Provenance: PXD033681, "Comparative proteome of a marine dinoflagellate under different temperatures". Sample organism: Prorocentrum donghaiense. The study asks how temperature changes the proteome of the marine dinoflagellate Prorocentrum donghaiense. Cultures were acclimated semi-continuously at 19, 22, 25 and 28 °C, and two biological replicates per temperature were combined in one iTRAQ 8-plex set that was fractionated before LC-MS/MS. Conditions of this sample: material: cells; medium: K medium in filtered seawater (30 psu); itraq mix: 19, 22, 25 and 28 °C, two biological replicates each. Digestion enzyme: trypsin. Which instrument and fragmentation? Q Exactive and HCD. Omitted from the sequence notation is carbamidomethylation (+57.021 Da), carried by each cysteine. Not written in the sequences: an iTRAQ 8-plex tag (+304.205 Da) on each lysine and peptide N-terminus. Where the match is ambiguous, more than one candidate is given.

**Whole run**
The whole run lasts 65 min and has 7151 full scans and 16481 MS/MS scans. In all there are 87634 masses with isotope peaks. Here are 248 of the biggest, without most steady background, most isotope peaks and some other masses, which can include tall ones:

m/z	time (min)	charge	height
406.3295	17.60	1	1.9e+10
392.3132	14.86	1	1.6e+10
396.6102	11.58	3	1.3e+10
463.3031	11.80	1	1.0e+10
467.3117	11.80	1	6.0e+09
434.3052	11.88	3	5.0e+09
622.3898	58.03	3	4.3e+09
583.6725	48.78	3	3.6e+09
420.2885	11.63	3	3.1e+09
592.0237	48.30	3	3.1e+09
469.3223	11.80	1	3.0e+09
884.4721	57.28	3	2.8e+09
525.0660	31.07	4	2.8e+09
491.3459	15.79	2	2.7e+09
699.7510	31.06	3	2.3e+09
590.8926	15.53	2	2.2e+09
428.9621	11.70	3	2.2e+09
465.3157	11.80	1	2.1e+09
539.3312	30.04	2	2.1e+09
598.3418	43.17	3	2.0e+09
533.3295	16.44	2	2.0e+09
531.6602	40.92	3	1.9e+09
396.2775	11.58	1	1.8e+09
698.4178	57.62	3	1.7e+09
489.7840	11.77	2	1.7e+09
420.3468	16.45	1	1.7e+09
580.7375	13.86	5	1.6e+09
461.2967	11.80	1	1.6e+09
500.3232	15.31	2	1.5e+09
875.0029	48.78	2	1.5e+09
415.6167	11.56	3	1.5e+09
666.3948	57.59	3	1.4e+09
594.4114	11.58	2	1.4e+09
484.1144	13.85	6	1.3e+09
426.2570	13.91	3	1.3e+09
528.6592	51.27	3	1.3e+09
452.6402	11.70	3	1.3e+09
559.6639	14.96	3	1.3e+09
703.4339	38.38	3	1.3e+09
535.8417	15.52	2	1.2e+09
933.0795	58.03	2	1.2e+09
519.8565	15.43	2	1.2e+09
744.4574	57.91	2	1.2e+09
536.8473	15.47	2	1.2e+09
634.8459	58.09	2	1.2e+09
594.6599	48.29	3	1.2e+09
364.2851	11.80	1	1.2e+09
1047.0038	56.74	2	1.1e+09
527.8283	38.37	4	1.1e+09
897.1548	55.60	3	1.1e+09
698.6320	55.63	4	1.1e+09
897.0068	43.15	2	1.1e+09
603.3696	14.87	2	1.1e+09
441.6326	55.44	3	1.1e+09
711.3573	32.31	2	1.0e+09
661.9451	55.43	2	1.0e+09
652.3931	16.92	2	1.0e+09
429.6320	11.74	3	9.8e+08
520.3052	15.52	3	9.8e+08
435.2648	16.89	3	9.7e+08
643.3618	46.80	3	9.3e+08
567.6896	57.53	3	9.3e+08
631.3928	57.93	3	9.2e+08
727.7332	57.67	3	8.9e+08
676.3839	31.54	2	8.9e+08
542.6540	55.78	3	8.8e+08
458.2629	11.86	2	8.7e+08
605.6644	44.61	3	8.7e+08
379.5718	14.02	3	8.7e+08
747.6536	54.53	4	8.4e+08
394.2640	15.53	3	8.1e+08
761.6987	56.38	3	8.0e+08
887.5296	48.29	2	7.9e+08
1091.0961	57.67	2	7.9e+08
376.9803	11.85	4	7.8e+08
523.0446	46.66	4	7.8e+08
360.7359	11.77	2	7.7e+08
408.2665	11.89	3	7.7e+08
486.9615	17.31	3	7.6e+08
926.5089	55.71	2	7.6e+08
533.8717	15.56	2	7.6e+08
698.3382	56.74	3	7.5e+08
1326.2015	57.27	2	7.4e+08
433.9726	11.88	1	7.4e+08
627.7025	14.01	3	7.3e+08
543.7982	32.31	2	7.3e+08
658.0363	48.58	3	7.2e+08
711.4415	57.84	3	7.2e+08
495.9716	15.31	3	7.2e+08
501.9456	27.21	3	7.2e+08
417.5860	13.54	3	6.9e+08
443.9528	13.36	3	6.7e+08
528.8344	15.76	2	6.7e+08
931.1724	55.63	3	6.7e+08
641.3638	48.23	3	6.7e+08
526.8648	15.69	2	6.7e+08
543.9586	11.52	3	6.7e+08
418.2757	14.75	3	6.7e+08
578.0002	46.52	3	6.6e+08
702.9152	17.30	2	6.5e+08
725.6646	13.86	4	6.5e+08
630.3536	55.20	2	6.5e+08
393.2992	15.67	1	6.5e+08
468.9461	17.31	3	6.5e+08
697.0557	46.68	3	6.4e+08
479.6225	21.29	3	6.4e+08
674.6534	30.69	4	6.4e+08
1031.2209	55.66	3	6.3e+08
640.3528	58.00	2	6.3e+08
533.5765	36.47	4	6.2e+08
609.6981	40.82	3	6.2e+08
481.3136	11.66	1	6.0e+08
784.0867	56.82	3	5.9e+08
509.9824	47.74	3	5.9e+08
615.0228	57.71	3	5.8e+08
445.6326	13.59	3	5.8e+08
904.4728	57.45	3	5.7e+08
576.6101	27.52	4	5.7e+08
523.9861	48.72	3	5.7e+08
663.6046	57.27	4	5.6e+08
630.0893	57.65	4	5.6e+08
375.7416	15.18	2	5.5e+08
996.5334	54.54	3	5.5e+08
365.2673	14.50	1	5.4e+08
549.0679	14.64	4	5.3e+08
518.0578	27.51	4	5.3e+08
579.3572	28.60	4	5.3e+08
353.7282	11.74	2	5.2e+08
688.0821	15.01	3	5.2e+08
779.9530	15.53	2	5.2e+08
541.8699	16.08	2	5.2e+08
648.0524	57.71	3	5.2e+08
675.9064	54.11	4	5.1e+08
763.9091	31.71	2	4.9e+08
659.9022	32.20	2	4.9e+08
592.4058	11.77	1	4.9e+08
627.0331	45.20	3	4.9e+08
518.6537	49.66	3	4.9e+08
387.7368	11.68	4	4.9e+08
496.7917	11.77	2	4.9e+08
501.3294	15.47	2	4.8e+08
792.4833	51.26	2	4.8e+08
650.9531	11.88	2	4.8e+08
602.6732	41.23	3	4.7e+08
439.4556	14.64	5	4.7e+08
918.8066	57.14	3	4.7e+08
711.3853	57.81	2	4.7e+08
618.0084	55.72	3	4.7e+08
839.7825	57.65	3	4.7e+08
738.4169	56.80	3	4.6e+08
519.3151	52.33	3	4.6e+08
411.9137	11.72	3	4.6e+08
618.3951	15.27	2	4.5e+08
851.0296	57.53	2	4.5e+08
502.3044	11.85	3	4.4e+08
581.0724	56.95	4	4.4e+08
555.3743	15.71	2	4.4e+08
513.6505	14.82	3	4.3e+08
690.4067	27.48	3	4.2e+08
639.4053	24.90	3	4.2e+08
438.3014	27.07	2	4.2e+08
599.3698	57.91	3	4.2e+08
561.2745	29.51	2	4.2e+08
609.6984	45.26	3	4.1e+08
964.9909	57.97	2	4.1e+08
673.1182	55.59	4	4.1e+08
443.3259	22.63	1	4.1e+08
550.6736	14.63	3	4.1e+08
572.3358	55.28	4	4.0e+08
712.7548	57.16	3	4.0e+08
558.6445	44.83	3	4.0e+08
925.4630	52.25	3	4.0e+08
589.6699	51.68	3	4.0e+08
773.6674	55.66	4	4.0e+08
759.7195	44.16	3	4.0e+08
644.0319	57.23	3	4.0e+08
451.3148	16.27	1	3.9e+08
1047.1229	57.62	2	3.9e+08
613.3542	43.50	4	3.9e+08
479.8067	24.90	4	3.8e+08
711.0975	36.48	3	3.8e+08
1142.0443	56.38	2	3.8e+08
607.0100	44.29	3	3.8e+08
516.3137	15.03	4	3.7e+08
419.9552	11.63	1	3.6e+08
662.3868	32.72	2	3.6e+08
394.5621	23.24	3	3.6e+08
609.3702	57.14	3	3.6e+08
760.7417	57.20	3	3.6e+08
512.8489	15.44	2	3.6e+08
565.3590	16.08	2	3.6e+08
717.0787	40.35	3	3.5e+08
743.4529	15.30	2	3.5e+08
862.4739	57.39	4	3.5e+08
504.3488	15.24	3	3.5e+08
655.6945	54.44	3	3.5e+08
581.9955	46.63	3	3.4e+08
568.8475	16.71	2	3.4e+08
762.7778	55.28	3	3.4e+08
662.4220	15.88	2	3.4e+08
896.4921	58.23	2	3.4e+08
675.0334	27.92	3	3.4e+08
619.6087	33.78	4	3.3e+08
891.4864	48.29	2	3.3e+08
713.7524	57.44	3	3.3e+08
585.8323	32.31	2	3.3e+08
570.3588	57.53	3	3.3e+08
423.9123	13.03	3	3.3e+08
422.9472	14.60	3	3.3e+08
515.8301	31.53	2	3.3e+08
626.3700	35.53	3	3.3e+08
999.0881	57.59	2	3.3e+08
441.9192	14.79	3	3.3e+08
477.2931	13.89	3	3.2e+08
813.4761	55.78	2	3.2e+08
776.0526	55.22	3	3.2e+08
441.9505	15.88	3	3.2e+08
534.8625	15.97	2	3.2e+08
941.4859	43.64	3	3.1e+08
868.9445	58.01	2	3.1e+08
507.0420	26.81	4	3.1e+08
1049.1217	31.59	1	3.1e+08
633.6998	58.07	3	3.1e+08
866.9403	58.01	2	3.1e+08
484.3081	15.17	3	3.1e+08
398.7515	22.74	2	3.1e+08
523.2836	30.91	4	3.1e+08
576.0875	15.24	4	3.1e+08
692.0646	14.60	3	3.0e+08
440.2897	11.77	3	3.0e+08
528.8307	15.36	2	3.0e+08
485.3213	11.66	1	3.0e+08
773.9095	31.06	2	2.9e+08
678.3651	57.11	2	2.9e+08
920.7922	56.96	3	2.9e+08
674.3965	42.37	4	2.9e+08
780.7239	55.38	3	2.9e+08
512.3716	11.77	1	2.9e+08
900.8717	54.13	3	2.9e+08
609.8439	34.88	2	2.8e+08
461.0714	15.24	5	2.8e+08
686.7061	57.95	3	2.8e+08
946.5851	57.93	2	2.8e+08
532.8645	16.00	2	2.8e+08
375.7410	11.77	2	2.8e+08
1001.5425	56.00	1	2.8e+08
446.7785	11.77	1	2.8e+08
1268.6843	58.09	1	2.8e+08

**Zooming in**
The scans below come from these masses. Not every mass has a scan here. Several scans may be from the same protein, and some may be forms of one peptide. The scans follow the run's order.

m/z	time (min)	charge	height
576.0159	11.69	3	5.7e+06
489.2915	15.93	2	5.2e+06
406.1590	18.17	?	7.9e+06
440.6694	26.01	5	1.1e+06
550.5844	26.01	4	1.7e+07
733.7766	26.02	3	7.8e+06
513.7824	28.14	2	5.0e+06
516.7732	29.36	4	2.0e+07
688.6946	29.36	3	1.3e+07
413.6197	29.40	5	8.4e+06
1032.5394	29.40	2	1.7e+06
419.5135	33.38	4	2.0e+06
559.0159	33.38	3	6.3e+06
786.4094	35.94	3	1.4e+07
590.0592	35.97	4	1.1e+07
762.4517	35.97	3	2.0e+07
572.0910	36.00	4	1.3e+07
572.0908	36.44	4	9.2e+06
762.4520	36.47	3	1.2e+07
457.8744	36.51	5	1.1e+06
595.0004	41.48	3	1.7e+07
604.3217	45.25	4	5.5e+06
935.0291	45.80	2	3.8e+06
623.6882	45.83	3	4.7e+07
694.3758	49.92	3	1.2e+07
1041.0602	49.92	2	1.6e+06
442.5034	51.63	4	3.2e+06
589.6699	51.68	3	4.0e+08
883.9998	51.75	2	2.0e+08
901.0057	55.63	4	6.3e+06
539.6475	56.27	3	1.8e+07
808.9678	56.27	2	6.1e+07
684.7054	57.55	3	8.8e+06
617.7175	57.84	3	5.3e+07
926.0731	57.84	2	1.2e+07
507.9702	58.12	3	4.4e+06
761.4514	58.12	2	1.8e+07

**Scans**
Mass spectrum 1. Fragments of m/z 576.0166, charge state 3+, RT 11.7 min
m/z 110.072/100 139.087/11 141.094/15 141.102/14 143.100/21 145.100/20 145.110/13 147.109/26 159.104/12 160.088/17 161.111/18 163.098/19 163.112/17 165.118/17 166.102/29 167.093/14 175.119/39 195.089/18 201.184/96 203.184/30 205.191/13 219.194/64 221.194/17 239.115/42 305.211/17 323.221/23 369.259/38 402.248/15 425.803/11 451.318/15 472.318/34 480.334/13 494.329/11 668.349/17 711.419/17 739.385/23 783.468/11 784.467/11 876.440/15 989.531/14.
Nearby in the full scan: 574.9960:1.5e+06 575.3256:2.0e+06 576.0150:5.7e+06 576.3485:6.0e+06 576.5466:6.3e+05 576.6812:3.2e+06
Peptide call: KLHAAGFFAR - firm, 98%
Protein: DNA (cytosine-5-)-methyltransferase (PCOR1329_LOCUS42189, A0ABN9TTG8, Prorocentrum cordatum)
Matched peaks: H immonium = 110.072, y1 = 175.119, intact tag = 305.211, b1^2+ = 369.259, b2^2+ = 425.803, b3^2+ = 494.329, y6 = 668.349, y7 = 739.385, y8 = 876.440, y9 = 989.531

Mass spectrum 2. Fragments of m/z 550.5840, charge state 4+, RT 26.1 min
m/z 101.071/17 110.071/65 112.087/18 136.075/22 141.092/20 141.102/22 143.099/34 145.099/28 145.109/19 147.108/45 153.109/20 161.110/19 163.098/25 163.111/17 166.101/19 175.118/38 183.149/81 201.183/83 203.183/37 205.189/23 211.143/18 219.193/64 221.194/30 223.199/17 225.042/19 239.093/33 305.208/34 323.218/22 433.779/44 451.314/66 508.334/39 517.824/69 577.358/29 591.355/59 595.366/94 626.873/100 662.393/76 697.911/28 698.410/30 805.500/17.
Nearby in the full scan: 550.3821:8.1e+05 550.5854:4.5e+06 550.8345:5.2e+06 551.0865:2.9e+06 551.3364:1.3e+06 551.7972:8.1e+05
Peptide call: EKPAFAAAPISGK - firm, 99%
Protein: D-isomer specific 2-hydroxyacid dehydrogenase NAD-binding domain-containing protein (PCOR1329_LOCUS80865, A0ABN9XXY3, Prorocentrum cordatum)
Matched peaks: internal PI-CO = 183.149, internal PI = 211.143, intact tag = 305.208, b2^2+ = 433.779, y1 = 451.314, y2 = 508.334, b4^2+ = 517.824, y3-H2O = 577.358, b5^2+ = 591.355, y3 = 595.366, b6^2+ = 626.873, b7^2+ = 662.393, b8^2+ = 697.911, b8^2+ 13C = 698.410, y5 = 805.500

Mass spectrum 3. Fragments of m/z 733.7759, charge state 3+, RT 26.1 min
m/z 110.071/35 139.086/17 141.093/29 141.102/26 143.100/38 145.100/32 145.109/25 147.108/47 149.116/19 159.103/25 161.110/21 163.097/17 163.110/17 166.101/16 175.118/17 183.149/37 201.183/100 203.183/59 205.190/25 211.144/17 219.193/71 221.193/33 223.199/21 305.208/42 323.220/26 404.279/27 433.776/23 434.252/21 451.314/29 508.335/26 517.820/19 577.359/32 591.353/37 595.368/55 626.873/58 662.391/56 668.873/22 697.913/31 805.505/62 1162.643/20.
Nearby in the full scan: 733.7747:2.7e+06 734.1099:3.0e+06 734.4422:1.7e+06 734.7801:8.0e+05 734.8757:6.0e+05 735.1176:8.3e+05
Same neutral mass as scan 2, in a different charge state and at about the same time. The peaks in common include that scan's b5^2+, b6^2+, b7^2+, b8^2+, y1, y2, y3 and y5.
Peptide call: EKPAFAAAPISGK - firm, 99%
Protein: D-isomer specific 2-hydroxyacid dehydrogenase NAD-binding domain-containing protein (PCOR1329_LOCUS80865, A0ABN9XXY3, Prorocentrum cordatum)
Matched peaks: intact tag = 305.208, b2^2+ = 433.776, b1 = 434.252, y1 = 451.314, y2 = 508.335, b4^2+ = 517.820, y3-H2O = 577.359, b5^2+ = 591.353, y3 = 595.368, b6^2+ = 626.873, b7^2+ = 662.391, b8^2+ = 697.913, y5 = 805.505

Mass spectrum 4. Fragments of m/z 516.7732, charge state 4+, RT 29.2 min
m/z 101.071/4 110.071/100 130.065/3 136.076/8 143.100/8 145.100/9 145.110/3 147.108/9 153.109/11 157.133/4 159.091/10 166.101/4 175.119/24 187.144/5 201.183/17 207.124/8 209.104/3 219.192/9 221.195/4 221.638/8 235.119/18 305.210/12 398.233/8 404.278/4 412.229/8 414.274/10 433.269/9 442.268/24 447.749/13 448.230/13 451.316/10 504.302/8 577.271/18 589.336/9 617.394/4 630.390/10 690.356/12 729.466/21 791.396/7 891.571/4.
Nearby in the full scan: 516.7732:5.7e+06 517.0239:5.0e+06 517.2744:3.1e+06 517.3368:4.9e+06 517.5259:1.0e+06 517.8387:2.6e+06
Peptide call: HFPHAIEHTIEWSR - firm, 99%
Protein: Ubiquitin-activating enzyme E1 C-terminal domain-containing protein (PCOR1329_LOCUS72608, A0ABN9X1U1, Prorocentrum cordatum)
Matched peaks: H immonium = 110.071, W immonium = 159.091, y1 = 175.119, internal PH-CO = 207.124, internal HA = 209.104, b1^2+ = 221.638, internal PH = 235.119, intact tag = 305.210, b4^2+ = 412.229, a1 = 414.274, b1 = 442.268, b5^2+ = 447.749, y3 = 448.230, y4 = 577.271, b2 = 589.336, y5 = 690.356, y6 = 791.396

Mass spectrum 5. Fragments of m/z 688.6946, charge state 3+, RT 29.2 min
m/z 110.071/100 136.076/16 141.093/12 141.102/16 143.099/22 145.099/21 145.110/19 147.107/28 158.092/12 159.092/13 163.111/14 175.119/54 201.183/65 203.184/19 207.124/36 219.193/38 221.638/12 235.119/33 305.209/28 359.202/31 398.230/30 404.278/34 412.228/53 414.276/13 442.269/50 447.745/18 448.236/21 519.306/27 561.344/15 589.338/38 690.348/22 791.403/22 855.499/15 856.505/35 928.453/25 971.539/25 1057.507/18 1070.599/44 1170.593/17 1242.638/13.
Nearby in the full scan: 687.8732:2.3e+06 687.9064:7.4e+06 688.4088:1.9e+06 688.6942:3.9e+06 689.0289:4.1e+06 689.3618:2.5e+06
The same neutral mass as scan 4, in a different charge state and at about the same time. The peaks in common include that scan's b1^2+, b2, b4^2+, b5^2+, y1, y3, y5 and y6.
Peptide call: HFPHAIEHTIEWSR - firm, 99%
Protein: Ubiquitin-activating enzyme E1 C-terminal domain-containing protein (PCOR1329_LOCUS72608, A0ABN9X1U1, Prorocentrum cordatum)
Matched peaks: H immonium = 110.071, y1-NH3 = 158.092, W immonium = 159.092, y1 = 175.119, internal PH-CO = 207.124, b1^2+ = 221.638, internal PH = 235.119, intact tag = 305.209, b4^2+ = 412.228, a1 = 414.276, b1 = 442.269, b5^2+ = 447.745, y3 = 448.236, a2 = 561.344, b2 = 589.338, y5 = 690.348, y6 = 791.403, y7 = 928.453, y8 = 1057.507, y9 = 1170.593

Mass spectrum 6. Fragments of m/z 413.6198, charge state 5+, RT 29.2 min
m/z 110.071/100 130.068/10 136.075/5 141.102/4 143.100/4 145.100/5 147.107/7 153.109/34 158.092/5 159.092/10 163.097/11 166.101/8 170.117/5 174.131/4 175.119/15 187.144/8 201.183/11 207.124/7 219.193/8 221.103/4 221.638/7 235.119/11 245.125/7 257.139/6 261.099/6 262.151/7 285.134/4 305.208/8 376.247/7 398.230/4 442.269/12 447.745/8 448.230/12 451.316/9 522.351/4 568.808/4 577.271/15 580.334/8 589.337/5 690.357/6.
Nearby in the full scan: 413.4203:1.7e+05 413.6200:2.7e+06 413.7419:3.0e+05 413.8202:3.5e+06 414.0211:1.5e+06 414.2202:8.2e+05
The same neutral mass as scan 5, in a different charge state and at about the same time. Shared peaks include scan 5's b1, b1^2+, b2, b5^2+, y1, y3 and y5.
Peptide call: HFPHAIEHTIEWSR - firm, 99%
Protein: Ubiquitin-activating enzyme E1 C-terminal domain-containing protein (PCOR1329_LOCUS72608, A0ABN9X1U1, Prorocentrum cordatum)
Matched peaks: H immonium = 110.071, y1-NH3 = 158.092, W immonium = 159.092, y1 = 175.119, internal PH-CO = 207.124, b1^2+ = 221.638, internal PH = 235.119, y2-NH3 = 245.125, y2 = 262.151, b1 = 442.269, b5^2+ = 447.745, y3 = 448.230, b7^2+ = 568.808, y4 = 577.271, b2 = 589.337, y5 = 690.357

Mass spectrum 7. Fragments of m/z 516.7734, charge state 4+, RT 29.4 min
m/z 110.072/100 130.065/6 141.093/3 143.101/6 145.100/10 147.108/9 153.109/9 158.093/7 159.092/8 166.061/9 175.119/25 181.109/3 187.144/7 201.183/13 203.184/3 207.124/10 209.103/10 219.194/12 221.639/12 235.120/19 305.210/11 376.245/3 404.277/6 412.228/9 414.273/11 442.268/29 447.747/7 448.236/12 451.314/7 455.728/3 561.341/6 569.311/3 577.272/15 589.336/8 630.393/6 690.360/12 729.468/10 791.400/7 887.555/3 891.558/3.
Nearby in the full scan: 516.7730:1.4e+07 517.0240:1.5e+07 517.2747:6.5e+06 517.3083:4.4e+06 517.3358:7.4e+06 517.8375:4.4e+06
Same precursor as scan 4 and at about the same time. Recurring here: that scan's b2, b4^2+, b5^2+, y1, y3, y4, y5 and y6.
Peptide call: HFPHAIEHTIEWSR - firm, 99%
Protein: Ubiquitin-activating enzyme E1 C-terminal domain-containing protein (PCOR1329_LOCUS72608, A0ABN9X1U1, Prorocentrum cordatum)
Matched peaks: H immonium = 110.072, y1-NH3 = 158.093, W immonium = 159.092, y1 = 175.119, internal HA-CO = 181.109, internal PH-CO = 207.124, internal HA = 209.103, b1^2+ = 221.639, internal PH = 235.120, intact tag = 305.210, b4^2+ = 412.228, a1 = 414.273, b1 = 442.268, b5^2+ = 447.747, y3 = 448.236, y7-H2O^2+ = 455.728, a2 = 561.341, y4 = 577.272, b2 = 589.336, y5 = 690.360, y6 = 791.400

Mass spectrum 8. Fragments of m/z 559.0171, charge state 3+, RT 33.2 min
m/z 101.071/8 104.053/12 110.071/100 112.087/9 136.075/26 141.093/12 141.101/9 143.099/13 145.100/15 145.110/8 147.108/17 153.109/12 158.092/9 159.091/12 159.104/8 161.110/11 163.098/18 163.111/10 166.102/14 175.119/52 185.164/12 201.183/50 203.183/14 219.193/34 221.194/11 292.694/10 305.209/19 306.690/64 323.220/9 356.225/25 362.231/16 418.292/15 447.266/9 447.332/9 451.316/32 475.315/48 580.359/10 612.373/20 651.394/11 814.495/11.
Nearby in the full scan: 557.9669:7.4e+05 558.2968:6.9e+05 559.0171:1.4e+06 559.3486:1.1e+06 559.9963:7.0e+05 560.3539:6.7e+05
Peptide call: GLHVISLAEK - firm, 99%
Protein: RING-CH-type domain-containing protein (PCOR1329_LOCUS74622, A0ABN9XCL7, Prorocentrum cordatum)
Matched peaks: H immonium = 110.071, intact tag = 305.209, b3^2+ = 306.690, b4^2+ = 356.225, b1 = 362.231, y1 = 451.316, b2 = 475.315, y2 = 580.359, b3 = 612.373, y3 = 651.394

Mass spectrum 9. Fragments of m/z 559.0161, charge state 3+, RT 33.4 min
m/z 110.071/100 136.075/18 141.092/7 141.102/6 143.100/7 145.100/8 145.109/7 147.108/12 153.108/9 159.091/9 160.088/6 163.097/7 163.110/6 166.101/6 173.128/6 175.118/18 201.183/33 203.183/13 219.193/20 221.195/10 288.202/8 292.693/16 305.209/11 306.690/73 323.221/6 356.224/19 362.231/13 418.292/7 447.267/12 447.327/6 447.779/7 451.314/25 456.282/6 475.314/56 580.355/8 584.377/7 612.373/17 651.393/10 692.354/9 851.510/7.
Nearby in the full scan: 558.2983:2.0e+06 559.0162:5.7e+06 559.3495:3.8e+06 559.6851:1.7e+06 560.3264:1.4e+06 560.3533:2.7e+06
The same precursor as scan 8 and at about the same time. The peaks in common include that scan's b1, b2, b3, b3^2+, b4^2+, y1, y2 and y3.
Peptide call: GLHVISLAEK - firm, 99%
Protein: RING-CH-type domain-containing protein (PCOR1329_LOCUS74622, A0ABN9XCL7, Prorocentrum cordatum)
Matched peaks: H immonium = 110.071, intact tag = 305.209, b3^2+ = 306.690, b4^2+ = 356.224, b1 = 362.231, y1 = 451.314, b6^2+ = 456.282, b2 = 475.314, y2 = 580.355, a3 = 584.377, b3 = 612.373, y3 = 651.393, y5 = 851.510

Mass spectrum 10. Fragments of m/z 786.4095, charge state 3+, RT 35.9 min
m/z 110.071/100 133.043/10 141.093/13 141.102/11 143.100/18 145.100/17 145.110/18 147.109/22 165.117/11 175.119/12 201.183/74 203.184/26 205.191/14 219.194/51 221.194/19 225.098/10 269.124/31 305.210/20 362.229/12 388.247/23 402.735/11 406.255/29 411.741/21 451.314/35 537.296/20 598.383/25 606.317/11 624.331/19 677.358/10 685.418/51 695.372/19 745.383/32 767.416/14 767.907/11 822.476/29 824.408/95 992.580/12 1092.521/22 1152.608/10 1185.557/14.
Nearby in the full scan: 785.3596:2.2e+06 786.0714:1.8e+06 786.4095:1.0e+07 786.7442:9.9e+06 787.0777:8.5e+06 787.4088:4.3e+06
Peptide call: TMSAEPGNLCGLHSFK - firm, 99%
Protein: Ribosomal eL28/Mak16 domain-containing protein (PCOR1329_LOCUS62414, A0ABN9VYV7, Prorocentrum cordatum)
Matched peaks: H immonium = 110.071, C(cam) immonium = 133.043, internal HS = 225.098, internal PGN = 269.124, intact tag = 305.210, y4-H2O^2+ = 402.735, b1 = 406.255, y4^2+ = 411.741, y1 = 451.314, b2 = 537.296, y2 = 598.383, b3-H2O = 606.317, b3 = 624.331, b4-H2O = 677.358, y3 = 685.418, b4 = 695.372, y11^2+ = 767.416, y4 = 822.476, b5 = 824.408, y6 = 992.580, b8 = 1092.521, y7 = 1152.608

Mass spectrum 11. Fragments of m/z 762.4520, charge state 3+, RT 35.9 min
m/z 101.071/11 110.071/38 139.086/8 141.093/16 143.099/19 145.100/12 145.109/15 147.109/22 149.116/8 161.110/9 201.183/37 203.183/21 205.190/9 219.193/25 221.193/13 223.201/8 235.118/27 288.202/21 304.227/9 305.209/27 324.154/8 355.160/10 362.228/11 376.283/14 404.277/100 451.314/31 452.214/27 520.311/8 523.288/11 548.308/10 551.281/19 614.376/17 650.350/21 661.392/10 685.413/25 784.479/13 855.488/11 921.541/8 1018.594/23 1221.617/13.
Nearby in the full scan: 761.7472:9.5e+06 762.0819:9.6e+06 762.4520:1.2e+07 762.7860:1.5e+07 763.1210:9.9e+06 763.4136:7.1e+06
Peptide call: VPPEQVVITPHVAYK - firm, 99%
Protein: D-isomer specific 2-hydroxyacid dehydrogenase NAD-binding domain-containing protein (PCOR1329_LOCUS80865, A0ABN9XXY3, Prorocentrum cordatum)
Matched peaks: Q immonium = 101.071, H immonium = 110.071, intact tag = 305.209, internal PPE = 324.154, internal PEQ = 355.160, a1 = 376.283, b1 = 404.277, y1 = 451.314, internal PPEQ = 452.214, internal PPEQV = 551.281, y2 = 614.376, internal PPEQVV = 650.350, y3 = 685.413, y4 = 784.479, b5 = 855.488, y5 = 921.541, y6 = 1018.594

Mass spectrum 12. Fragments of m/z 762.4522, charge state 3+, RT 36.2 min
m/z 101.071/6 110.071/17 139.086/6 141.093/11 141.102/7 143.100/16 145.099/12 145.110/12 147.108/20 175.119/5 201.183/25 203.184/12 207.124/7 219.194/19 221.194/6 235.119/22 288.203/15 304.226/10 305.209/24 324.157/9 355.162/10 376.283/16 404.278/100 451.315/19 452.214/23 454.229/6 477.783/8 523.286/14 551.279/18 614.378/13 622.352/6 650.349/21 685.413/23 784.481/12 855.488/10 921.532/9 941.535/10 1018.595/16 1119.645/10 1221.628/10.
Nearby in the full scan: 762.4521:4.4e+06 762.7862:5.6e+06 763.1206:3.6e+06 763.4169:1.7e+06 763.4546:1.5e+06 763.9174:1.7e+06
The same precursor as scan 11 and at about the same time. The peaks in common include scan 11's b1, b5, y1, y2, y3, y4, y5 and y6.
Peptide call: VPPEQVVITPHVAYK - firm, 99%
Protein: D-isomer specific 2-hydroxyacid dehydrogenase NAD-binding domain-containing protein (PCOR1329_LOCUS80865, A0ABN9XXY3, Prorocentrum cordatum)
Matched peaks: Q immonium = 101.071, H immonium = 110.071, internal PH-CO = 207.124, internal PH = 235.119, intact tag = 305.209, internal PEQ = 355.162, a1 = 376.283, b1 = 404.278, y1 = 451.315, internal PPEQ = 452.214, internal PEQV = 454.229, internal PPEQV = 551.279, y2 = 614.378, internal PPEQVV = 650.349, y3 = 685.413, y4 = 784.481, b5 = 855.488, y5 = 921.532, y14^2+ = 941.535, y6 = 1018.595, y7 = 1119.645

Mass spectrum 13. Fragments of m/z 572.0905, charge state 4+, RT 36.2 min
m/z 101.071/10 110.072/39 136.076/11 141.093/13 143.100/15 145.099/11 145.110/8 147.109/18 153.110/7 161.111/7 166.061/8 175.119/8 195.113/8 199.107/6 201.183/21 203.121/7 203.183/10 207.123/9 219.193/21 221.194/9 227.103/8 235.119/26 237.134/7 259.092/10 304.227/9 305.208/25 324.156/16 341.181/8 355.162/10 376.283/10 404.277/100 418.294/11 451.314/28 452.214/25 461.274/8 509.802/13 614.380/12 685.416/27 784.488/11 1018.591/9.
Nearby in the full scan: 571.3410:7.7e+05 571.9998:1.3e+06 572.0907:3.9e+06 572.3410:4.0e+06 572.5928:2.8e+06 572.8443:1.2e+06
Same neutral mass as scan 11, in a different charge state and at about the same time. The peaks in common include that scan's b1, y1, y2, y3, y4 and y6.
Peptide call: VPPEQVVITPHVAYK - firm, 99%
Protein: D-isomer specific 2-hydroxyacid dehydrogenase NAD-binding domain-containing protein (PCOR1329_LOCUS80865, A0ABN9XXY3, Prorocentrum cordatum)
Matched peaks: Q immonium = 101.071, H immonium = 110.072, Y immonium = 136.076, internal PP = 195.113, internal TP = 199.107, internal PH-CO = 207.123, internal PE = 227.103, internal PH = 235.119, internal HV = 237.134, internal PPE = 324.156, internal PEQ = 355.162, a1 = 376.283, b1 = 404.277, y1 = 451.314, internal PPEQ = 452.214, y5^2+ = 461.274, y6^2+ = 509.802, y2 = 614.380, y3 = 685.416, y4 = 784.488, y6 = 1018.591

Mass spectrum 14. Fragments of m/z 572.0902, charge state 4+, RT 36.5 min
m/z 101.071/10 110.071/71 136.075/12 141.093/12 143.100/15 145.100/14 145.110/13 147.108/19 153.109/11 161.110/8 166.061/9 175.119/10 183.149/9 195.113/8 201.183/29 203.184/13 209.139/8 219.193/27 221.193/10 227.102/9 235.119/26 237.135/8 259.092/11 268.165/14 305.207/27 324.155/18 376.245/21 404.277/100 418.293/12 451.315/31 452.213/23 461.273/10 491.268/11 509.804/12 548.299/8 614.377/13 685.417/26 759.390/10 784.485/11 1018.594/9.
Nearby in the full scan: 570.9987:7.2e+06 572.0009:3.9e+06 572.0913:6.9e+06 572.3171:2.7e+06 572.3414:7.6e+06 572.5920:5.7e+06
Same precursor as scan 13 and at about the same time. Recurring here: scan 13's b1, y1, y2, y3, y4, y5^2+, y6 and y6^2+.
Peptide call: VPPEQVVITPHVAYK - firm, 99%
Protein: D-isomer specific 2-hydroxyacid dehydrogenase NAD-binding domain-containing protein (PCOR1329_LOCUS80865, A0ABN9XXY3, Prorocentrum cordatum)
Matched peaks: Q immonium = 101.071, H immonium = 110.071, Y immonium = 136.075, internal PP = 195.113, internal HV-CO = 209.139, internal PE = 227.102, internal PH = 235.119, internal HV = 237.135, internal PPE = 324.155, b1 = 404.277, y1 = 451.315, internal PPEQ = 452.213, y5^2+ = 461.273, y6^2+ = 509.804, y2 = 614.377, y3 = 685.417, y4 = 784.485, y6 = 1018.594

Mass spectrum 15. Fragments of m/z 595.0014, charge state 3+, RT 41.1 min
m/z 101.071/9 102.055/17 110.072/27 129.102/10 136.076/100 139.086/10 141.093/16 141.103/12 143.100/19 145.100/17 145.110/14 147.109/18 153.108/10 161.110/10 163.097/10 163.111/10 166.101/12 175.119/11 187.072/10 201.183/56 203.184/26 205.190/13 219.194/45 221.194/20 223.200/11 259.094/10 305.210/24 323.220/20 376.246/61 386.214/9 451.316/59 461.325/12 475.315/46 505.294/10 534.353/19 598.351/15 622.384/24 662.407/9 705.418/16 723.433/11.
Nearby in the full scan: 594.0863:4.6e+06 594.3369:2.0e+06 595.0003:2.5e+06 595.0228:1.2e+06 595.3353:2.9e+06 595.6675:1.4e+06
Peptide call: AVFTYGELM[Oxidation]K - firm, 99%
Protein: Uncharacterized protein (PCOR1329_LOCUS33872, A0ABN9SYR4, Prorocentrum cordatum)
Matched peaks: E immonium = 102.055, Y immonium = 136.076, intact tag = 305.210, b1 = 376.246, y1 = 451.316, b2 = 475.315, y2-CH4SO = 534.353, y2 = 598.351, b3 = 622.384, b4-H2O = 705.418, b4 = 723.433

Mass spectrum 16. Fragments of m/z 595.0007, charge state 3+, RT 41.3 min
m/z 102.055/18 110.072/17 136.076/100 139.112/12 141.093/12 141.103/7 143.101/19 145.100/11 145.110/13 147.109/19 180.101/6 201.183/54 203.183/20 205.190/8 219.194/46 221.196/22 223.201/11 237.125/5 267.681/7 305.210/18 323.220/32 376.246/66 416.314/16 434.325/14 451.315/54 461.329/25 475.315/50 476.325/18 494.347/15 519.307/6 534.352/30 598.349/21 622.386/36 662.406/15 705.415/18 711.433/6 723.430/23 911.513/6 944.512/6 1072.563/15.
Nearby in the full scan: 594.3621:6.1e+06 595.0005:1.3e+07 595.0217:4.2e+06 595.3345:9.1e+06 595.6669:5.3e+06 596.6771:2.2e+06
Same precursor as scan 15 and at about the same time. Shared peaks include scan 15's b1, b2, b3, b4, y1 and y2.
Peptide call: AVFTYGELM[Oxidation]K - firm, 99%
Protein: Uncharacterized protein (PCOR1329_LOCUS33872, A0ABN9SYR4, Prorocentrum cordatum)
Matched peaks: E immonium = 102.055, Y immonium = 136.076, intact tag = 305.210, b1 = 376.246, y1 = 451.315, b2 = 475.315, y2-CH4SO = 534.352, y2 = 598.349, b3 = 622.386, b4-H2O = 705.415, y3 = 711.433, b4 = 723.430, b7 = 1072.563

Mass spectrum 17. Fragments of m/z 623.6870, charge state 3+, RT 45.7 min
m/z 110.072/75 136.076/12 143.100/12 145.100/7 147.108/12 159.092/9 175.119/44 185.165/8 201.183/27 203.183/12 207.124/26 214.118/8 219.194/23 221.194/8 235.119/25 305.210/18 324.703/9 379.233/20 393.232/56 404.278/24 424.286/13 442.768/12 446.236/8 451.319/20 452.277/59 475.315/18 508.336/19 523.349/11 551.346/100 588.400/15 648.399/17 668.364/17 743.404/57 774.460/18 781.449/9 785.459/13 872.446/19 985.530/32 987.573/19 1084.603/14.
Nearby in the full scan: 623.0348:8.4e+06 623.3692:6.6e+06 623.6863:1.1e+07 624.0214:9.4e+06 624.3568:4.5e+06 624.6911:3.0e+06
Peptide call: FVPHVIEPSLGVDR - firm, 99%
Protein: glycine--tRNA ligase (PCOR1329_LOCUS76937, A0ABN9XI67, Prorocentrum cordatum)
Matched peaks: H immonium = 110.072, y1 = 175.119, internal PH-CO = 207.124, internal PH = 235.119, intact tag = 305.210, b4^2+ = 393.232, a1 = 424.286, b5^2+ = 442.768, y4 = 446.236, b1 = 452.277, a2 = 523.349, b2 = 551.346, b3 = 648.399, y7 = 743.404, b12-H2O^2+ = 781.449, b4 = 785.459, y8 = 872.446, y9 = 985.530, y10 = 1084.603

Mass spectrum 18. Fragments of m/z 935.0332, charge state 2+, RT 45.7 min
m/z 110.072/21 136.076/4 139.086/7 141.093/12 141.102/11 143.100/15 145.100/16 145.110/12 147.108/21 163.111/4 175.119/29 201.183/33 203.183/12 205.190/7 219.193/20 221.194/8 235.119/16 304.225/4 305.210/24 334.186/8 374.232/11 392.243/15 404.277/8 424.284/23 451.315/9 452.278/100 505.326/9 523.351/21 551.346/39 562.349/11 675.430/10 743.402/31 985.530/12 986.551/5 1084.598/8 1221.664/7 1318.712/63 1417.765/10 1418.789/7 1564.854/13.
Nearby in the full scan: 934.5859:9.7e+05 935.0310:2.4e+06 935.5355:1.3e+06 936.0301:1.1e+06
The same neutral mass as scan 17, in a different charge state and at about the same time. The peaks in common include scan 17's b1, b2, y1, y7, y9 and y10.
Peptide call: FVPHVIEPSLGVDR - firm, 99%
Protein: glycine--tRNA ligase (PCOR1329_LOCUS76937, A0ABN9XI67, Prorocentrum cordatum)
Matched peaks: H immonium = 110.072, y1 = 175.119, internal PH = 235.119, intact tag = 305.210, internal VPH = 334.186, a1 = 424.284, b1 = 452.278, a2 = 523.351, b2 = 551.346, y7 = 743.402, y9 = 985.530, y10 = 1084.598, y11 = 1221.664, y12 = 1318.712, y13 = 1417.765

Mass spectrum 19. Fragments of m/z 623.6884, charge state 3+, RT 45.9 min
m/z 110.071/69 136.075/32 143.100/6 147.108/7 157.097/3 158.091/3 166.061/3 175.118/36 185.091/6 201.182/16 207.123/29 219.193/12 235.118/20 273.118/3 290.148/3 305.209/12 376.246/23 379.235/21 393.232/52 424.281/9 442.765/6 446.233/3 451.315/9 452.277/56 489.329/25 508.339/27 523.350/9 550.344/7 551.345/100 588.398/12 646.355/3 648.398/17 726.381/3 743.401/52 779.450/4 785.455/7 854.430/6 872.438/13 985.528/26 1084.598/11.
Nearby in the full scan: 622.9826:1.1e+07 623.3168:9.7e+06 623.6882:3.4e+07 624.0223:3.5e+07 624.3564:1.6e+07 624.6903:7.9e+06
Same precursor as scan 17 and at about the same time. Recurring here: scan 17's b4^2+, b5^2+, y1, y4, y7, y8, y9 and y10.
Peptide call: FVPHVIEPSLGVDR - firm, 99%
Protein: glycine--tRNA ligase (PCOR1329_LOCUS76937, A0ABN9XI67, Prorocentrum cordatum)
Matched peaks: H immonium = 110.071, internal GV = 157.097, y1-NH3 = 158.091, y1 = 175.118, internal PS = 185.091, internal PH-CO = 207.123, internal PH = 235.118, y2-NH3 = 273.118, y2 = 290.148, intact tag = 305.209, b4^2+ = 393.232, a1 = 424.281, b5^2+ = 442.765, y4 = 446.233, b1 = 452.277, a2 = 523.350, b2 = 551.345, y6 = 646.355, b3 = 648.398, y7-NH3 = 726.381, y7 = 743.401, b4 = 785.455, y8-H2O = 854.430, y8 = 872.438, y9 = 985.528, y10 = 1084.598

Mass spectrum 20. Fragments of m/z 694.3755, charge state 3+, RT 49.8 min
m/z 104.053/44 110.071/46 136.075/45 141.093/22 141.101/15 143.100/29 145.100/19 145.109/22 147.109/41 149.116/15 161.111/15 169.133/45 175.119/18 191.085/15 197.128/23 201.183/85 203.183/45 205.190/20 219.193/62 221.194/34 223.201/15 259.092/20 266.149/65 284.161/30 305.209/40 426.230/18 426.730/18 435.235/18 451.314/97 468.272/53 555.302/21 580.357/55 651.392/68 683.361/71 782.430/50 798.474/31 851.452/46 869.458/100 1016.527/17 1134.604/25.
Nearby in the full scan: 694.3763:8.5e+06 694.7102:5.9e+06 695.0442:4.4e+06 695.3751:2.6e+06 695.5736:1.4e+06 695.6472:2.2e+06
Peptide call: YSQVSPVSMFAEK - firm, 99%
Protein: fumarate hydratase (PCOR1329_LOCUS11092, A0ABN9QGJ5, Prorocentrum cordatum)
Matched peaks: M immonium = 104.053, Y immonium = 136.075, internal PV-CO = 169.133, internal PV = 197.128, internal VSP-H2O = 266.149, internal VSP = 284.161, intact tag = 305.209, y1 = 451.314, b1 = 468.272, b2 = 555.302, y2 = 580.357, y3 = 651.392, b3 = 683.361, b4 = 782.430, b5-H2O = 851.452, b5 = 869.458, y6 = 1016.527, b8-H2O = 1134.604

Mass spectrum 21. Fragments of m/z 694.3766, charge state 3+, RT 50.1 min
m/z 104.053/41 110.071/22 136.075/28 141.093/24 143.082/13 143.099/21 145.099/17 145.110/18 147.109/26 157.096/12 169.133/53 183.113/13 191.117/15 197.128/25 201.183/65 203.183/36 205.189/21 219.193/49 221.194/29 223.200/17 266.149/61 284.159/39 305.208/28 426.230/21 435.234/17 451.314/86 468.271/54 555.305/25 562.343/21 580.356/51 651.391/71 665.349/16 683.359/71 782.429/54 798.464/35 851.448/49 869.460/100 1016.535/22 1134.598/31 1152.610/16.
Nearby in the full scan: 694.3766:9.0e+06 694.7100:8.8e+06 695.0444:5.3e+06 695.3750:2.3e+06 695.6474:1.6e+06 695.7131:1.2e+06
The same precursor as scan 20 and at about the same time. Recurring here: that scan's b2, b3, b4, b5, y1, y2, y3 and y6.
Peptide call: YSQVSPVSMFAEK - firm, 99%
Protein: fumarate hydratase (PCOR1329_LOCUS11092, A0ABN9QGJ5, Prorocentrum cordatum)
Matched peaks: M immonium = 104.053, Y immonium = 136.075, internal PV-CO = 169.133, internal PV = 197.128, internal VSP-H2O = 266.149, internal VSP = 284.159, intact tag = 305.208, y1 = 451.314, b1 = 468.271, b2 = 555.305, y2-H2O = 562.343, y2 = 580.356, y3 = 651.391, b3-H2O = 665.349, b3 = 683.359, b4 = 782.429, y4 = 798.464, b5-H2O = 851.448, b5 = 869.460, y6 = 1016.535, b8-H2O = 1134.598, b8 = 1152.610

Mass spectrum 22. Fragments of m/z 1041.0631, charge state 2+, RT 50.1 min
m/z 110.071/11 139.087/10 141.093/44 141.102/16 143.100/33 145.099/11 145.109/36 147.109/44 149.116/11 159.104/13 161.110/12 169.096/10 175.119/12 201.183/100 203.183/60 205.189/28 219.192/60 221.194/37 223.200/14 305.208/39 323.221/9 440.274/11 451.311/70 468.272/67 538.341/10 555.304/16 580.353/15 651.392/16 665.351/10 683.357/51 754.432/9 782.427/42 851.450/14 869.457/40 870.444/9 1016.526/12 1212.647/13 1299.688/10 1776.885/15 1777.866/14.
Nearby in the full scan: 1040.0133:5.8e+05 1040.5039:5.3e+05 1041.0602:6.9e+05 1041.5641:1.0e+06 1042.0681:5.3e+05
The same neutral mass as scan 21, at another charge and at about the same time. Recurring here: scan 21's b2, b3, b4, b5, y1, y2, y3 and y6.
Peptide call: YSQVSPVSMFAEK - firm, 99%
Protein: fumarate hydratase (PCOR1329_LOCUS11092, A0ABN9QGJ5, Prorocentrum cordatum)
Matched peaks: intact tag = 305.208, a1 = 440.274, y1 = 451.311, b1 = 468.272, b2 = 555.304, y2 = 580.353, y3 = 651.392, b3-H2O = 665.351, b3 = 683.357, a4 = 754.432, b4 = 782.427, b5-H2O = 851.450, b5 = 869.457, y6 = 1016.526, y8 = 1212.647, y9 = 1299.688

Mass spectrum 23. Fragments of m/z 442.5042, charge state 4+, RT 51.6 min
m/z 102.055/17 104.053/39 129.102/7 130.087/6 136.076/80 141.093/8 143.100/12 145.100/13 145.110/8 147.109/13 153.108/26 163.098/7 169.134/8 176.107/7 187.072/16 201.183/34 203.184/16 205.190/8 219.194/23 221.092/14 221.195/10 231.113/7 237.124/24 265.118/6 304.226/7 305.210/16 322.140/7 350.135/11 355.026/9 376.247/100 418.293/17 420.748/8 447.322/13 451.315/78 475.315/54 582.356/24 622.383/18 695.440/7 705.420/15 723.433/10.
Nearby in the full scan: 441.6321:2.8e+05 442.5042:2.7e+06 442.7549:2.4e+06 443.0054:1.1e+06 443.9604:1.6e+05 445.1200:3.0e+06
Against scan 16, this peptide measures about 15.99 Da lighter. Shared peaks include that scan's b1, b2, b3, b4 and y1. Moved by the same mass: scan 16's y2 to 582.356, y3 to 695.440.
Peptide call: AVFTYGELMK - firm, 99%
Protein: Uncharacterized protein (PCOR1329_LOCUS33872, A0ABN9SYR4, Prorocentrum cordatum)
Matched peaks: E immonium = 102.055, M immonium = 104.053, Y immonium = 136.076, internal GE = 187.072, internal YG = 221.092, internal TY-CO = 237.124, internal TY = 265.118, intact tag = 305.210, internal TYG = 322.140, internal YGE = 350.135, b1 = 376.247, a2 = 447.322, y1 = 451.315, b2 = 475.315, y2 = 582.356, b3 = 622.383, y3 = 695.440, b4-H2O = 705.420, b4 = 723.433

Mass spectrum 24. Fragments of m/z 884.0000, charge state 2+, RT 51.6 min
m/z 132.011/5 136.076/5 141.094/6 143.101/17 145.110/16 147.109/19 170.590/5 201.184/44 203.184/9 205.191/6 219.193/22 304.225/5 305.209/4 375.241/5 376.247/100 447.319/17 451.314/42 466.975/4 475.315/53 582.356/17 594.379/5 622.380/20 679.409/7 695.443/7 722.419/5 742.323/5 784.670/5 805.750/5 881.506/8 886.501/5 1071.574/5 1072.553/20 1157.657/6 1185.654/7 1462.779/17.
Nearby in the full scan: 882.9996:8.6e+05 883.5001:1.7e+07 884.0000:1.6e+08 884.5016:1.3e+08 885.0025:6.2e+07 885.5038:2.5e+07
The same neutral mass as scan 23, at another charge and at about the same time. Recurring here: that scan's b1, b2, b3, y1, y2 and y3.
Peptide call: AVFTYGELMK - firm, 99%
Protein: Uncharacterized protein (PCOR1329_LOCUS33872, A0ABN9SYR4, Prorocentrum cordatum)
Matched peaks: Y immonium = 136.076, intact tag = 305.209, b1 = 376.247, a2 = 447.319, y1 = 451.314, b2 = 475.315, y2 = 582.356, a3 = 594.379, b3 = 622.380, y3 = 695.443, y5 = 881.506, b5 = 886.501, b7 = 1072.553, b8 = 1185.654

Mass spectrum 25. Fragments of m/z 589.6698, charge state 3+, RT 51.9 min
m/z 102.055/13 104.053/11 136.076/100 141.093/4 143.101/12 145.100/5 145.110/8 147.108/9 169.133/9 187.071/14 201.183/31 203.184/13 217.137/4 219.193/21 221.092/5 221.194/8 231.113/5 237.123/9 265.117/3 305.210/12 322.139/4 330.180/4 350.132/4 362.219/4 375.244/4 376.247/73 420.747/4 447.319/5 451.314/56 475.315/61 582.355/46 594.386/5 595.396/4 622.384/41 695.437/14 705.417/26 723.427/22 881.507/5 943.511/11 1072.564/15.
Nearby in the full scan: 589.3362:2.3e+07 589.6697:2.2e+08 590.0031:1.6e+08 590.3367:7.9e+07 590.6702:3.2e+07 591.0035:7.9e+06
Same neutral mass as scan 23, at another charge and at about the same time. Shared peaks include that scan's b1, b2, b3, b4, y1, y2 and y3.
Peptide call: AVFTYGELMK - firm, 99%
Protein: Uncharacterized protein (PCOR1329_LOCUS33872, A0ABN9SYR4, Prorocentrum cordatum)
Matched peaks: E immonium = 102.055, M immonium = 104.053, Y immonium = 136.076, internal GE = 187.071, internal YG = 221.092, internal TY-CO = 237.123, internal TY = 265.117, intact tag = 305.210, internal TYG = 322.139, internal YGE = 350.132, b1 = 376.247, a2 = 447.319, y1 = 451.314, b2 = 475.315, y2 = 582.355, a3 = 594.386, b3 = 622.384, y3 = 695.437, b4-H2O = 705.417, b4 = 723.427, y5 = 881.507, b6 = 943.511, b7 = 1072.564

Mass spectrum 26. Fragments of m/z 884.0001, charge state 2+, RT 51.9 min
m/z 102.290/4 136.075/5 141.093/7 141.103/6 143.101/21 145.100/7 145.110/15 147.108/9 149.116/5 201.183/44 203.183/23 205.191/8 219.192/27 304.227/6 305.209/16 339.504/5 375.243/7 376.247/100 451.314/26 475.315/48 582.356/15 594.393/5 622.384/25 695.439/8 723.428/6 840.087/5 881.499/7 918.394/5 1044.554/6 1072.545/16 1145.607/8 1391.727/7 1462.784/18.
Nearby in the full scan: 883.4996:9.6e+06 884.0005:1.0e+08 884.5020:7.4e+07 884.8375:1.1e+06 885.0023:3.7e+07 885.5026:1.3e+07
The same precursor as scan 24 and at about the same time. The peaks in common include scan 24's b1, b2, b3, b7, y1, y2, y3 and y5.
Peptide call: AVFTYGELMK - firm, 99%
Protein: Uncharacterized protein (PCOR1329_LOCUS33872, A0ABN9SYR4, Prorocentrum cordatum)
Matched peaks: Y immonium = 136.075, intact tag = 305.209, b1 = 376.247, y1 = 451.314, b2 = 475.315, y2 = 582.356, a3 = 594.393, b3 = 622.384, y3 = 695.439, b4 = 723.428, y5 = 881.499, y6 = 1044.554, b7 = 1072.545, y7 = 1145.607, y9 = 1391.727

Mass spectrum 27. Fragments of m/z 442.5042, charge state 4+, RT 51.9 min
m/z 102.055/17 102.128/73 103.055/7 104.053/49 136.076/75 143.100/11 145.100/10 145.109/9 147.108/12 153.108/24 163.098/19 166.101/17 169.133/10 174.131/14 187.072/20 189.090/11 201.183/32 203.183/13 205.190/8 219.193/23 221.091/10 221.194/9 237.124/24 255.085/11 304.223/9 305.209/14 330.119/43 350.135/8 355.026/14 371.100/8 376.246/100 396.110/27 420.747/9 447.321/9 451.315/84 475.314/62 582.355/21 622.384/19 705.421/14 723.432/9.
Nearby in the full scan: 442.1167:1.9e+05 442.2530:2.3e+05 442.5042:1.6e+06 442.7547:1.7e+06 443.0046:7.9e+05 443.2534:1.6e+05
The same precursor as scan 23 and at about the same time. The peaks in common include scan 23's b1, b2, b3, b4, y1 and y2.
Peptide call: AVFTYGELMK - firm, 99%
Protein: Uncharacterized protein (PCOR1329_LOCUS33872, A0ABN9SYR4, Prorocentrum cordatum)
Matched peaks: E immonium = 102.055, M immonium = 104.053, Y immonium = 136.076, internal GE = 187.072, internal YG = 221.091, intact tag = 305.209, internal YGE = 350.135, b1 = 376.246, a2 = 447.321, y1 = 451.315, b2 = 475.314, y2 = 582.355, b3 = 622.384, b4-H2O = 705.421, b4 = 723.432

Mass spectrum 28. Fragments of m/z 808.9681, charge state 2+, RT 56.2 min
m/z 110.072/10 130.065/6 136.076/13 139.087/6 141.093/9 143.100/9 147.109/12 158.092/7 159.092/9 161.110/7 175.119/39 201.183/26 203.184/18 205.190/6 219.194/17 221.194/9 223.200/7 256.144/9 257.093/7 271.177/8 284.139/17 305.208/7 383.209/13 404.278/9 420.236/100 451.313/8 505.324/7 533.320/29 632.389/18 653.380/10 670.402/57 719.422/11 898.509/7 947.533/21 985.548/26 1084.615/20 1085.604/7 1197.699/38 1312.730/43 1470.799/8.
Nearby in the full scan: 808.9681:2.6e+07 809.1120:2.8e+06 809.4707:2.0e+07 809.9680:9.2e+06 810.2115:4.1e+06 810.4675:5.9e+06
Peptide call: EVVSVEPWVLR - good, 95%
Protein: fumarate hydratase (PCOR1329_LOCUS11092, A0ABN9QGJ5, Prorocentrum cordatum)
Matched peaks: y1-NH3 = 158.092, W immonium = 159.092, y1 = 175.119, y2-NH3 = 271.177, internal PWV = 383.209, a2 = 505.324, b2 = 533.320, b3 = 632.389, y5-NH3 = 653.380, y5 = 670.402, b4 = 719.422, y7 = 898.509, b6 = 947.533, y8 = 985.548, y9 = 1084.615

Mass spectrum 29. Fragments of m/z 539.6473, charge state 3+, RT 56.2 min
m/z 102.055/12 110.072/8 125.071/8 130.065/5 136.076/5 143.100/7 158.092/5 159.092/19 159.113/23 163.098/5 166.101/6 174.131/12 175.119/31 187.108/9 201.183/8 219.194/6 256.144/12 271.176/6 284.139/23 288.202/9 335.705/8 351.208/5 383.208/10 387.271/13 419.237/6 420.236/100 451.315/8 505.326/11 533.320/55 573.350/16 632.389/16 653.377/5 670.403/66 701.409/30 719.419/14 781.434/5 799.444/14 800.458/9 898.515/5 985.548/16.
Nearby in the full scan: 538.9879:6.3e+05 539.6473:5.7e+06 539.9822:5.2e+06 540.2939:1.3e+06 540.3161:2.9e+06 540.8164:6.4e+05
The same neutral mass as scan 28, in a different charge state and at about the same time. The peaks in common include that scan's b2, b3, b4, y1, y5, y7 and y8.
Peptide call: EVVSVEPWVLR - firm, 99%
Protein: fumarate hydratase (PCOR1329_LOCUS11092, A0ABN9QGJ5, Prorocentrum cordatum)
Matched peaks: E immonium = 102.055, y1-NH3 = 158.092, W immonium = 159.092, internal VS-CO = 159.113, y1 = 175.119, internal VS = 187.108, internal PW-CO = 256.144, y2-NH3 = 271.176, internal PW = 284.139, y2 = 288.202, y5^2+ = 335.705, internal PWV = 383.208, y3 = 387.271, a2 = 505.326, b2 = 533.320, y4 = 573.350, b3 = 632.389, y5-NH3 = 653.377, y5 = 670.403, b4-H2O = 701.409, b4 = 719.419, y6-H2O = 781.434, y6 = 799.444, y7 = 898.515, y8 = 985.548

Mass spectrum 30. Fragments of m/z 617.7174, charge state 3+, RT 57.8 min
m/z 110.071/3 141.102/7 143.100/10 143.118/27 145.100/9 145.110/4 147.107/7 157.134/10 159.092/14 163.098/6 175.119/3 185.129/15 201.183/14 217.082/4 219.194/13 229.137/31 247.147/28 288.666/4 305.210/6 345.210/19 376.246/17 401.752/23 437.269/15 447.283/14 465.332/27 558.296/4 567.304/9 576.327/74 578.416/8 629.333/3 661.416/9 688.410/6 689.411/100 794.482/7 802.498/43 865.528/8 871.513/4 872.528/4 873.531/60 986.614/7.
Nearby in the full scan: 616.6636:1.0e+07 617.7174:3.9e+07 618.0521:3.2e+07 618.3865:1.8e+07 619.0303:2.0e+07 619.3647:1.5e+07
Peptide call: AAELLALAETIK - firm, 99%
Protein: a variant or close relative of Uncharacterized protein (PCOR1329_LOCUS33872, A0ABN9SYR4, Prorocentrum cordatum)
Matched peaks: internal LA-CO = 157.134, internal LA = 185.129, intact tag = 305.210, b1 = 376.246, b2 = 447.283, b3 = 576.327, a4 = 661.416, b4 = 689.411, y4 = 794.482, b5 = 802.498, y5 = 865.528, b6 = 873.531, b7 = 986.614

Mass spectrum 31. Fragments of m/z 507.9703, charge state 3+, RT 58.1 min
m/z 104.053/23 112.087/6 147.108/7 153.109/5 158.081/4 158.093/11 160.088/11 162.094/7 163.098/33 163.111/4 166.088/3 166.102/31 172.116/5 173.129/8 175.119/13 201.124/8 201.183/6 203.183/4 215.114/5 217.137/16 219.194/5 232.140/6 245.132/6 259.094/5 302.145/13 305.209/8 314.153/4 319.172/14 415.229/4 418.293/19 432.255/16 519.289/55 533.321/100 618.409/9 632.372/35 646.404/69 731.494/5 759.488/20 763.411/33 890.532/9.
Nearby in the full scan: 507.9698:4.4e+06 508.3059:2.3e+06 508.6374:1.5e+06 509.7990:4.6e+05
Peptide call: LDLIMLSLSGR - firm, 99%
Protein: Uncharacterized protein (PCOR1329_LOCUS33872, A0ABN9SYR4, Prorocentrum cordatum)
Matched peaks: M immonium = 104.053, R-NH3 immonium = 112.087, y1-NH3 = 158.093, y3^2+ = 160.088, internal LS-CO = 173.129, y1 = 175.119, internal LS = 201.124, y2-NH3 = 215.114, internal IM-CO = 217.137, y2 = 232.140, internal IM = 245.132, y3-NH3 = 302.145, y3 = 319.172, y4-NH3 = 415.229, b1 = 418.293, y4 = 432.255, y5 = 519.289, b2 = 533.321, a3 = 618.409, y6 = 632.372, b3 = 646.404, a4 = 731.494, b4 = 759.488, y7 = 763.411, b5 = 890.532

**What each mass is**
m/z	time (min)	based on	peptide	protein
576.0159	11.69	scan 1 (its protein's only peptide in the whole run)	KLHAAGFFAR	DNA (cytosine-5-)-methyltransferase (A0ABN9TTG8) (rests on one peptide)
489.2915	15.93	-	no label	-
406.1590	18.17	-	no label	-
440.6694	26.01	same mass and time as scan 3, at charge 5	EKPAFAAAPISGK	D-isomer specific 2-hydroxyacid dehydrogenase NAD-binding domain-containing protein (A0ABN9XXY3)
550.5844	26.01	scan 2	EKPAFAAAPISGK	D-isomer specific 2-hydroxyacid dehydrogenase NAD-binding domain-containing protein (A0ABN9XXY3)
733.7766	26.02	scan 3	EKPAFAAAPISGK	D-isomer specific 2-hydroxyacid dehydrogenase NAD-binding domain-containing protein (A0ABN9XXY3)
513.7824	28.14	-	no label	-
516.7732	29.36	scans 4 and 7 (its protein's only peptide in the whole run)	HFPHAIEHTIEWSR	Ubiquitin-activating enzyme E1 C-terminal domain-containing protein (A0ABN9X1U1) (rests on one peptide)
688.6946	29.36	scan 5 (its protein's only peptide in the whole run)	HFPHAIEHTIEWSR	Ubiquitin-activating enzyme E1 C-terminal domain-containing protein (A0ABN9X1U1) (rests on one peptide)
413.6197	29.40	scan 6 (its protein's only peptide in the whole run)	HFPHAIEHTIEWSR	Ubiquitin-activating enzyme E1 C-terminal domain-containing protein (A0ABN9X1U1) (rests on one peptide)
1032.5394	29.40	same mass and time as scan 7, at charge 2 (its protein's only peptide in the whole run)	HFPHAIEHTIEWSR	Ubiquitin-activating enzyme E1 C-terminal domain-containing protein (A0ABN9X1U1) (rests on one peptide)
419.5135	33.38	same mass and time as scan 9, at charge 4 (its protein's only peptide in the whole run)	GLHVISLAEK	RING-CH-type domain-containing protein (A0ABN9XCL7) (rests on one peptide)
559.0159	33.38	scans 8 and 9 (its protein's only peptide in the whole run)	GLHVISLAEK	RING-CH-type domain-containing protein (A0ABN9XCL7) (rests on one peptide)
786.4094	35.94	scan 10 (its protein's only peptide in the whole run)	TMSAEPGNLCGLHSFK	Ribosomal eL28/Mak16 domain-containing protein (A0ABN9VYV7) (rests on one peptide)
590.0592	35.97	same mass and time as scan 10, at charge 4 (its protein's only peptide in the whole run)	TMSAEPGNLCGLHSFK	Ribosomal eL28/Mak16 domain-containing protein (A0ABN9VYV7) (rests on one peptide)
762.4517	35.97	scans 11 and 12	VPPEQVVITPHVAYK	D-isomer specific 2-hydroxyacid dehydrogenase NAD-binding domain-containing protein (A0ABN9XXY3)
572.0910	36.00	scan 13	VPPEQVVITPHVAYK	D-isomer specific 2-hydroxyacid dehydrogenase NAD-binding domain-containing protein (A0ABN9XXY3)
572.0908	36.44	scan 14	VPPEQVVITPHVAYK	D-isomer specific 2-hydroxyacid dehydrogenase NAD-binding domain-containing protein (A0ABN9XXY3)
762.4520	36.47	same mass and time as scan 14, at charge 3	VPPEQVVITPHVAYK	D-isomer specific 2-hydroxyacid dehydrogenase NAD-binding domain-containing protein (A0ABN9XXY3)
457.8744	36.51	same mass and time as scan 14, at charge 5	VPPEQVVITPHVAYK	D-isomer specific 2-hydroxyacid dehydrogenase NAD-binding domain-containing protein (A0ABN9XXY3)
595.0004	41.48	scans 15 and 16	AVFTYGELM[Oxidation]K	Uncharacterized protein (A0ABN9SYR4)
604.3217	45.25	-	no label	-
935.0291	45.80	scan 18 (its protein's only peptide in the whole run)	FVPHVIEPSLGVDR	glycine--tRNA ligase (A0ABN9XI67) (rests on one peptide)
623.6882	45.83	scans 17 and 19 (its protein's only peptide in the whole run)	FVPHVIEPSLGVDR	glycine--tRNA ligase (A0ABN9XI67) (rests on one peptide)
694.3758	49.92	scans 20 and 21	YSQVSPVSMFAEK	fumarate hydratase (A0ABN9QGJ5)
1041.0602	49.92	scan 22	YSQVSPVSMFAEK	fumarate hydratase (A0ABN9QGJ5)
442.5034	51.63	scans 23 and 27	AVFTYGELMK	Uncharacterized protein (A0ABN9SYR4)
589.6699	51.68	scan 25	AVFTYGELMK	Uncharacterized protein (A0ABN9SYR4)
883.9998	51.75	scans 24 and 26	AVFTYGELMK	Uncharacterized protein (A0ABN9SYR4)
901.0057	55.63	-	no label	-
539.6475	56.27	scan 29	EVVSVEPWVLR	fumarate hydratase (A0ABN9QGJ5)
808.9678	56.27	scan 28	EVVSVEPWVLR	fumarate hydratase (A0ABN9QGJ5)
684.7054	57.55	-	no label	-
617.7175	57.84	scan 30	AAELLALAETIK	a variant or close relative of Uncharacterized protein (A0ABN9SYR4)
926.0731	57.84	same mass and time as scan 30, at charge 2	AAELLALAETIK	a variant or close relative of Uncharacterized protein (A0ABN9SYR4)
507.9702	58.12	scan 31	LDLIMLSLSGR	Uncharacterized protein (A0ABN9SYR4)
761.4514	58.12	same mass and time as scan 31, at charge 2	LDLIMLSLSGR	Uncharacterized protein (A0ABN9SYR4)

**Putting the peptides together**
- Scans 2, 3, 11, 12, 13 and 14: 2 peptides of D-isomer specific 2-hydroxyacid dehydrogenase NAD-binding domain-containing protein (PCOR1329_LOCUS80865, A0ABN9XXY3, Prorocentrum cordatum). These scans cover residues 205-217 and 303-317 of its 321 residues.
- Scans 15, 16, 23, 24, 25, 26, 27, 30 and 31: 3 peptides of Uncharacterized protein (PCOR1329_LOCUS33872, A0ABN9SYR4, Prorocentrum cordatum) or of its close relatives.
- Scans 20, 21, 22, 28 and 29: 2 peptides of fumarate hydratase (PCOR1329_LOCUS11092, A0ABN9QGJ5, Prorocentrum cordatum). These scans cover residues 76-86 and 184-196 of its 580 residues.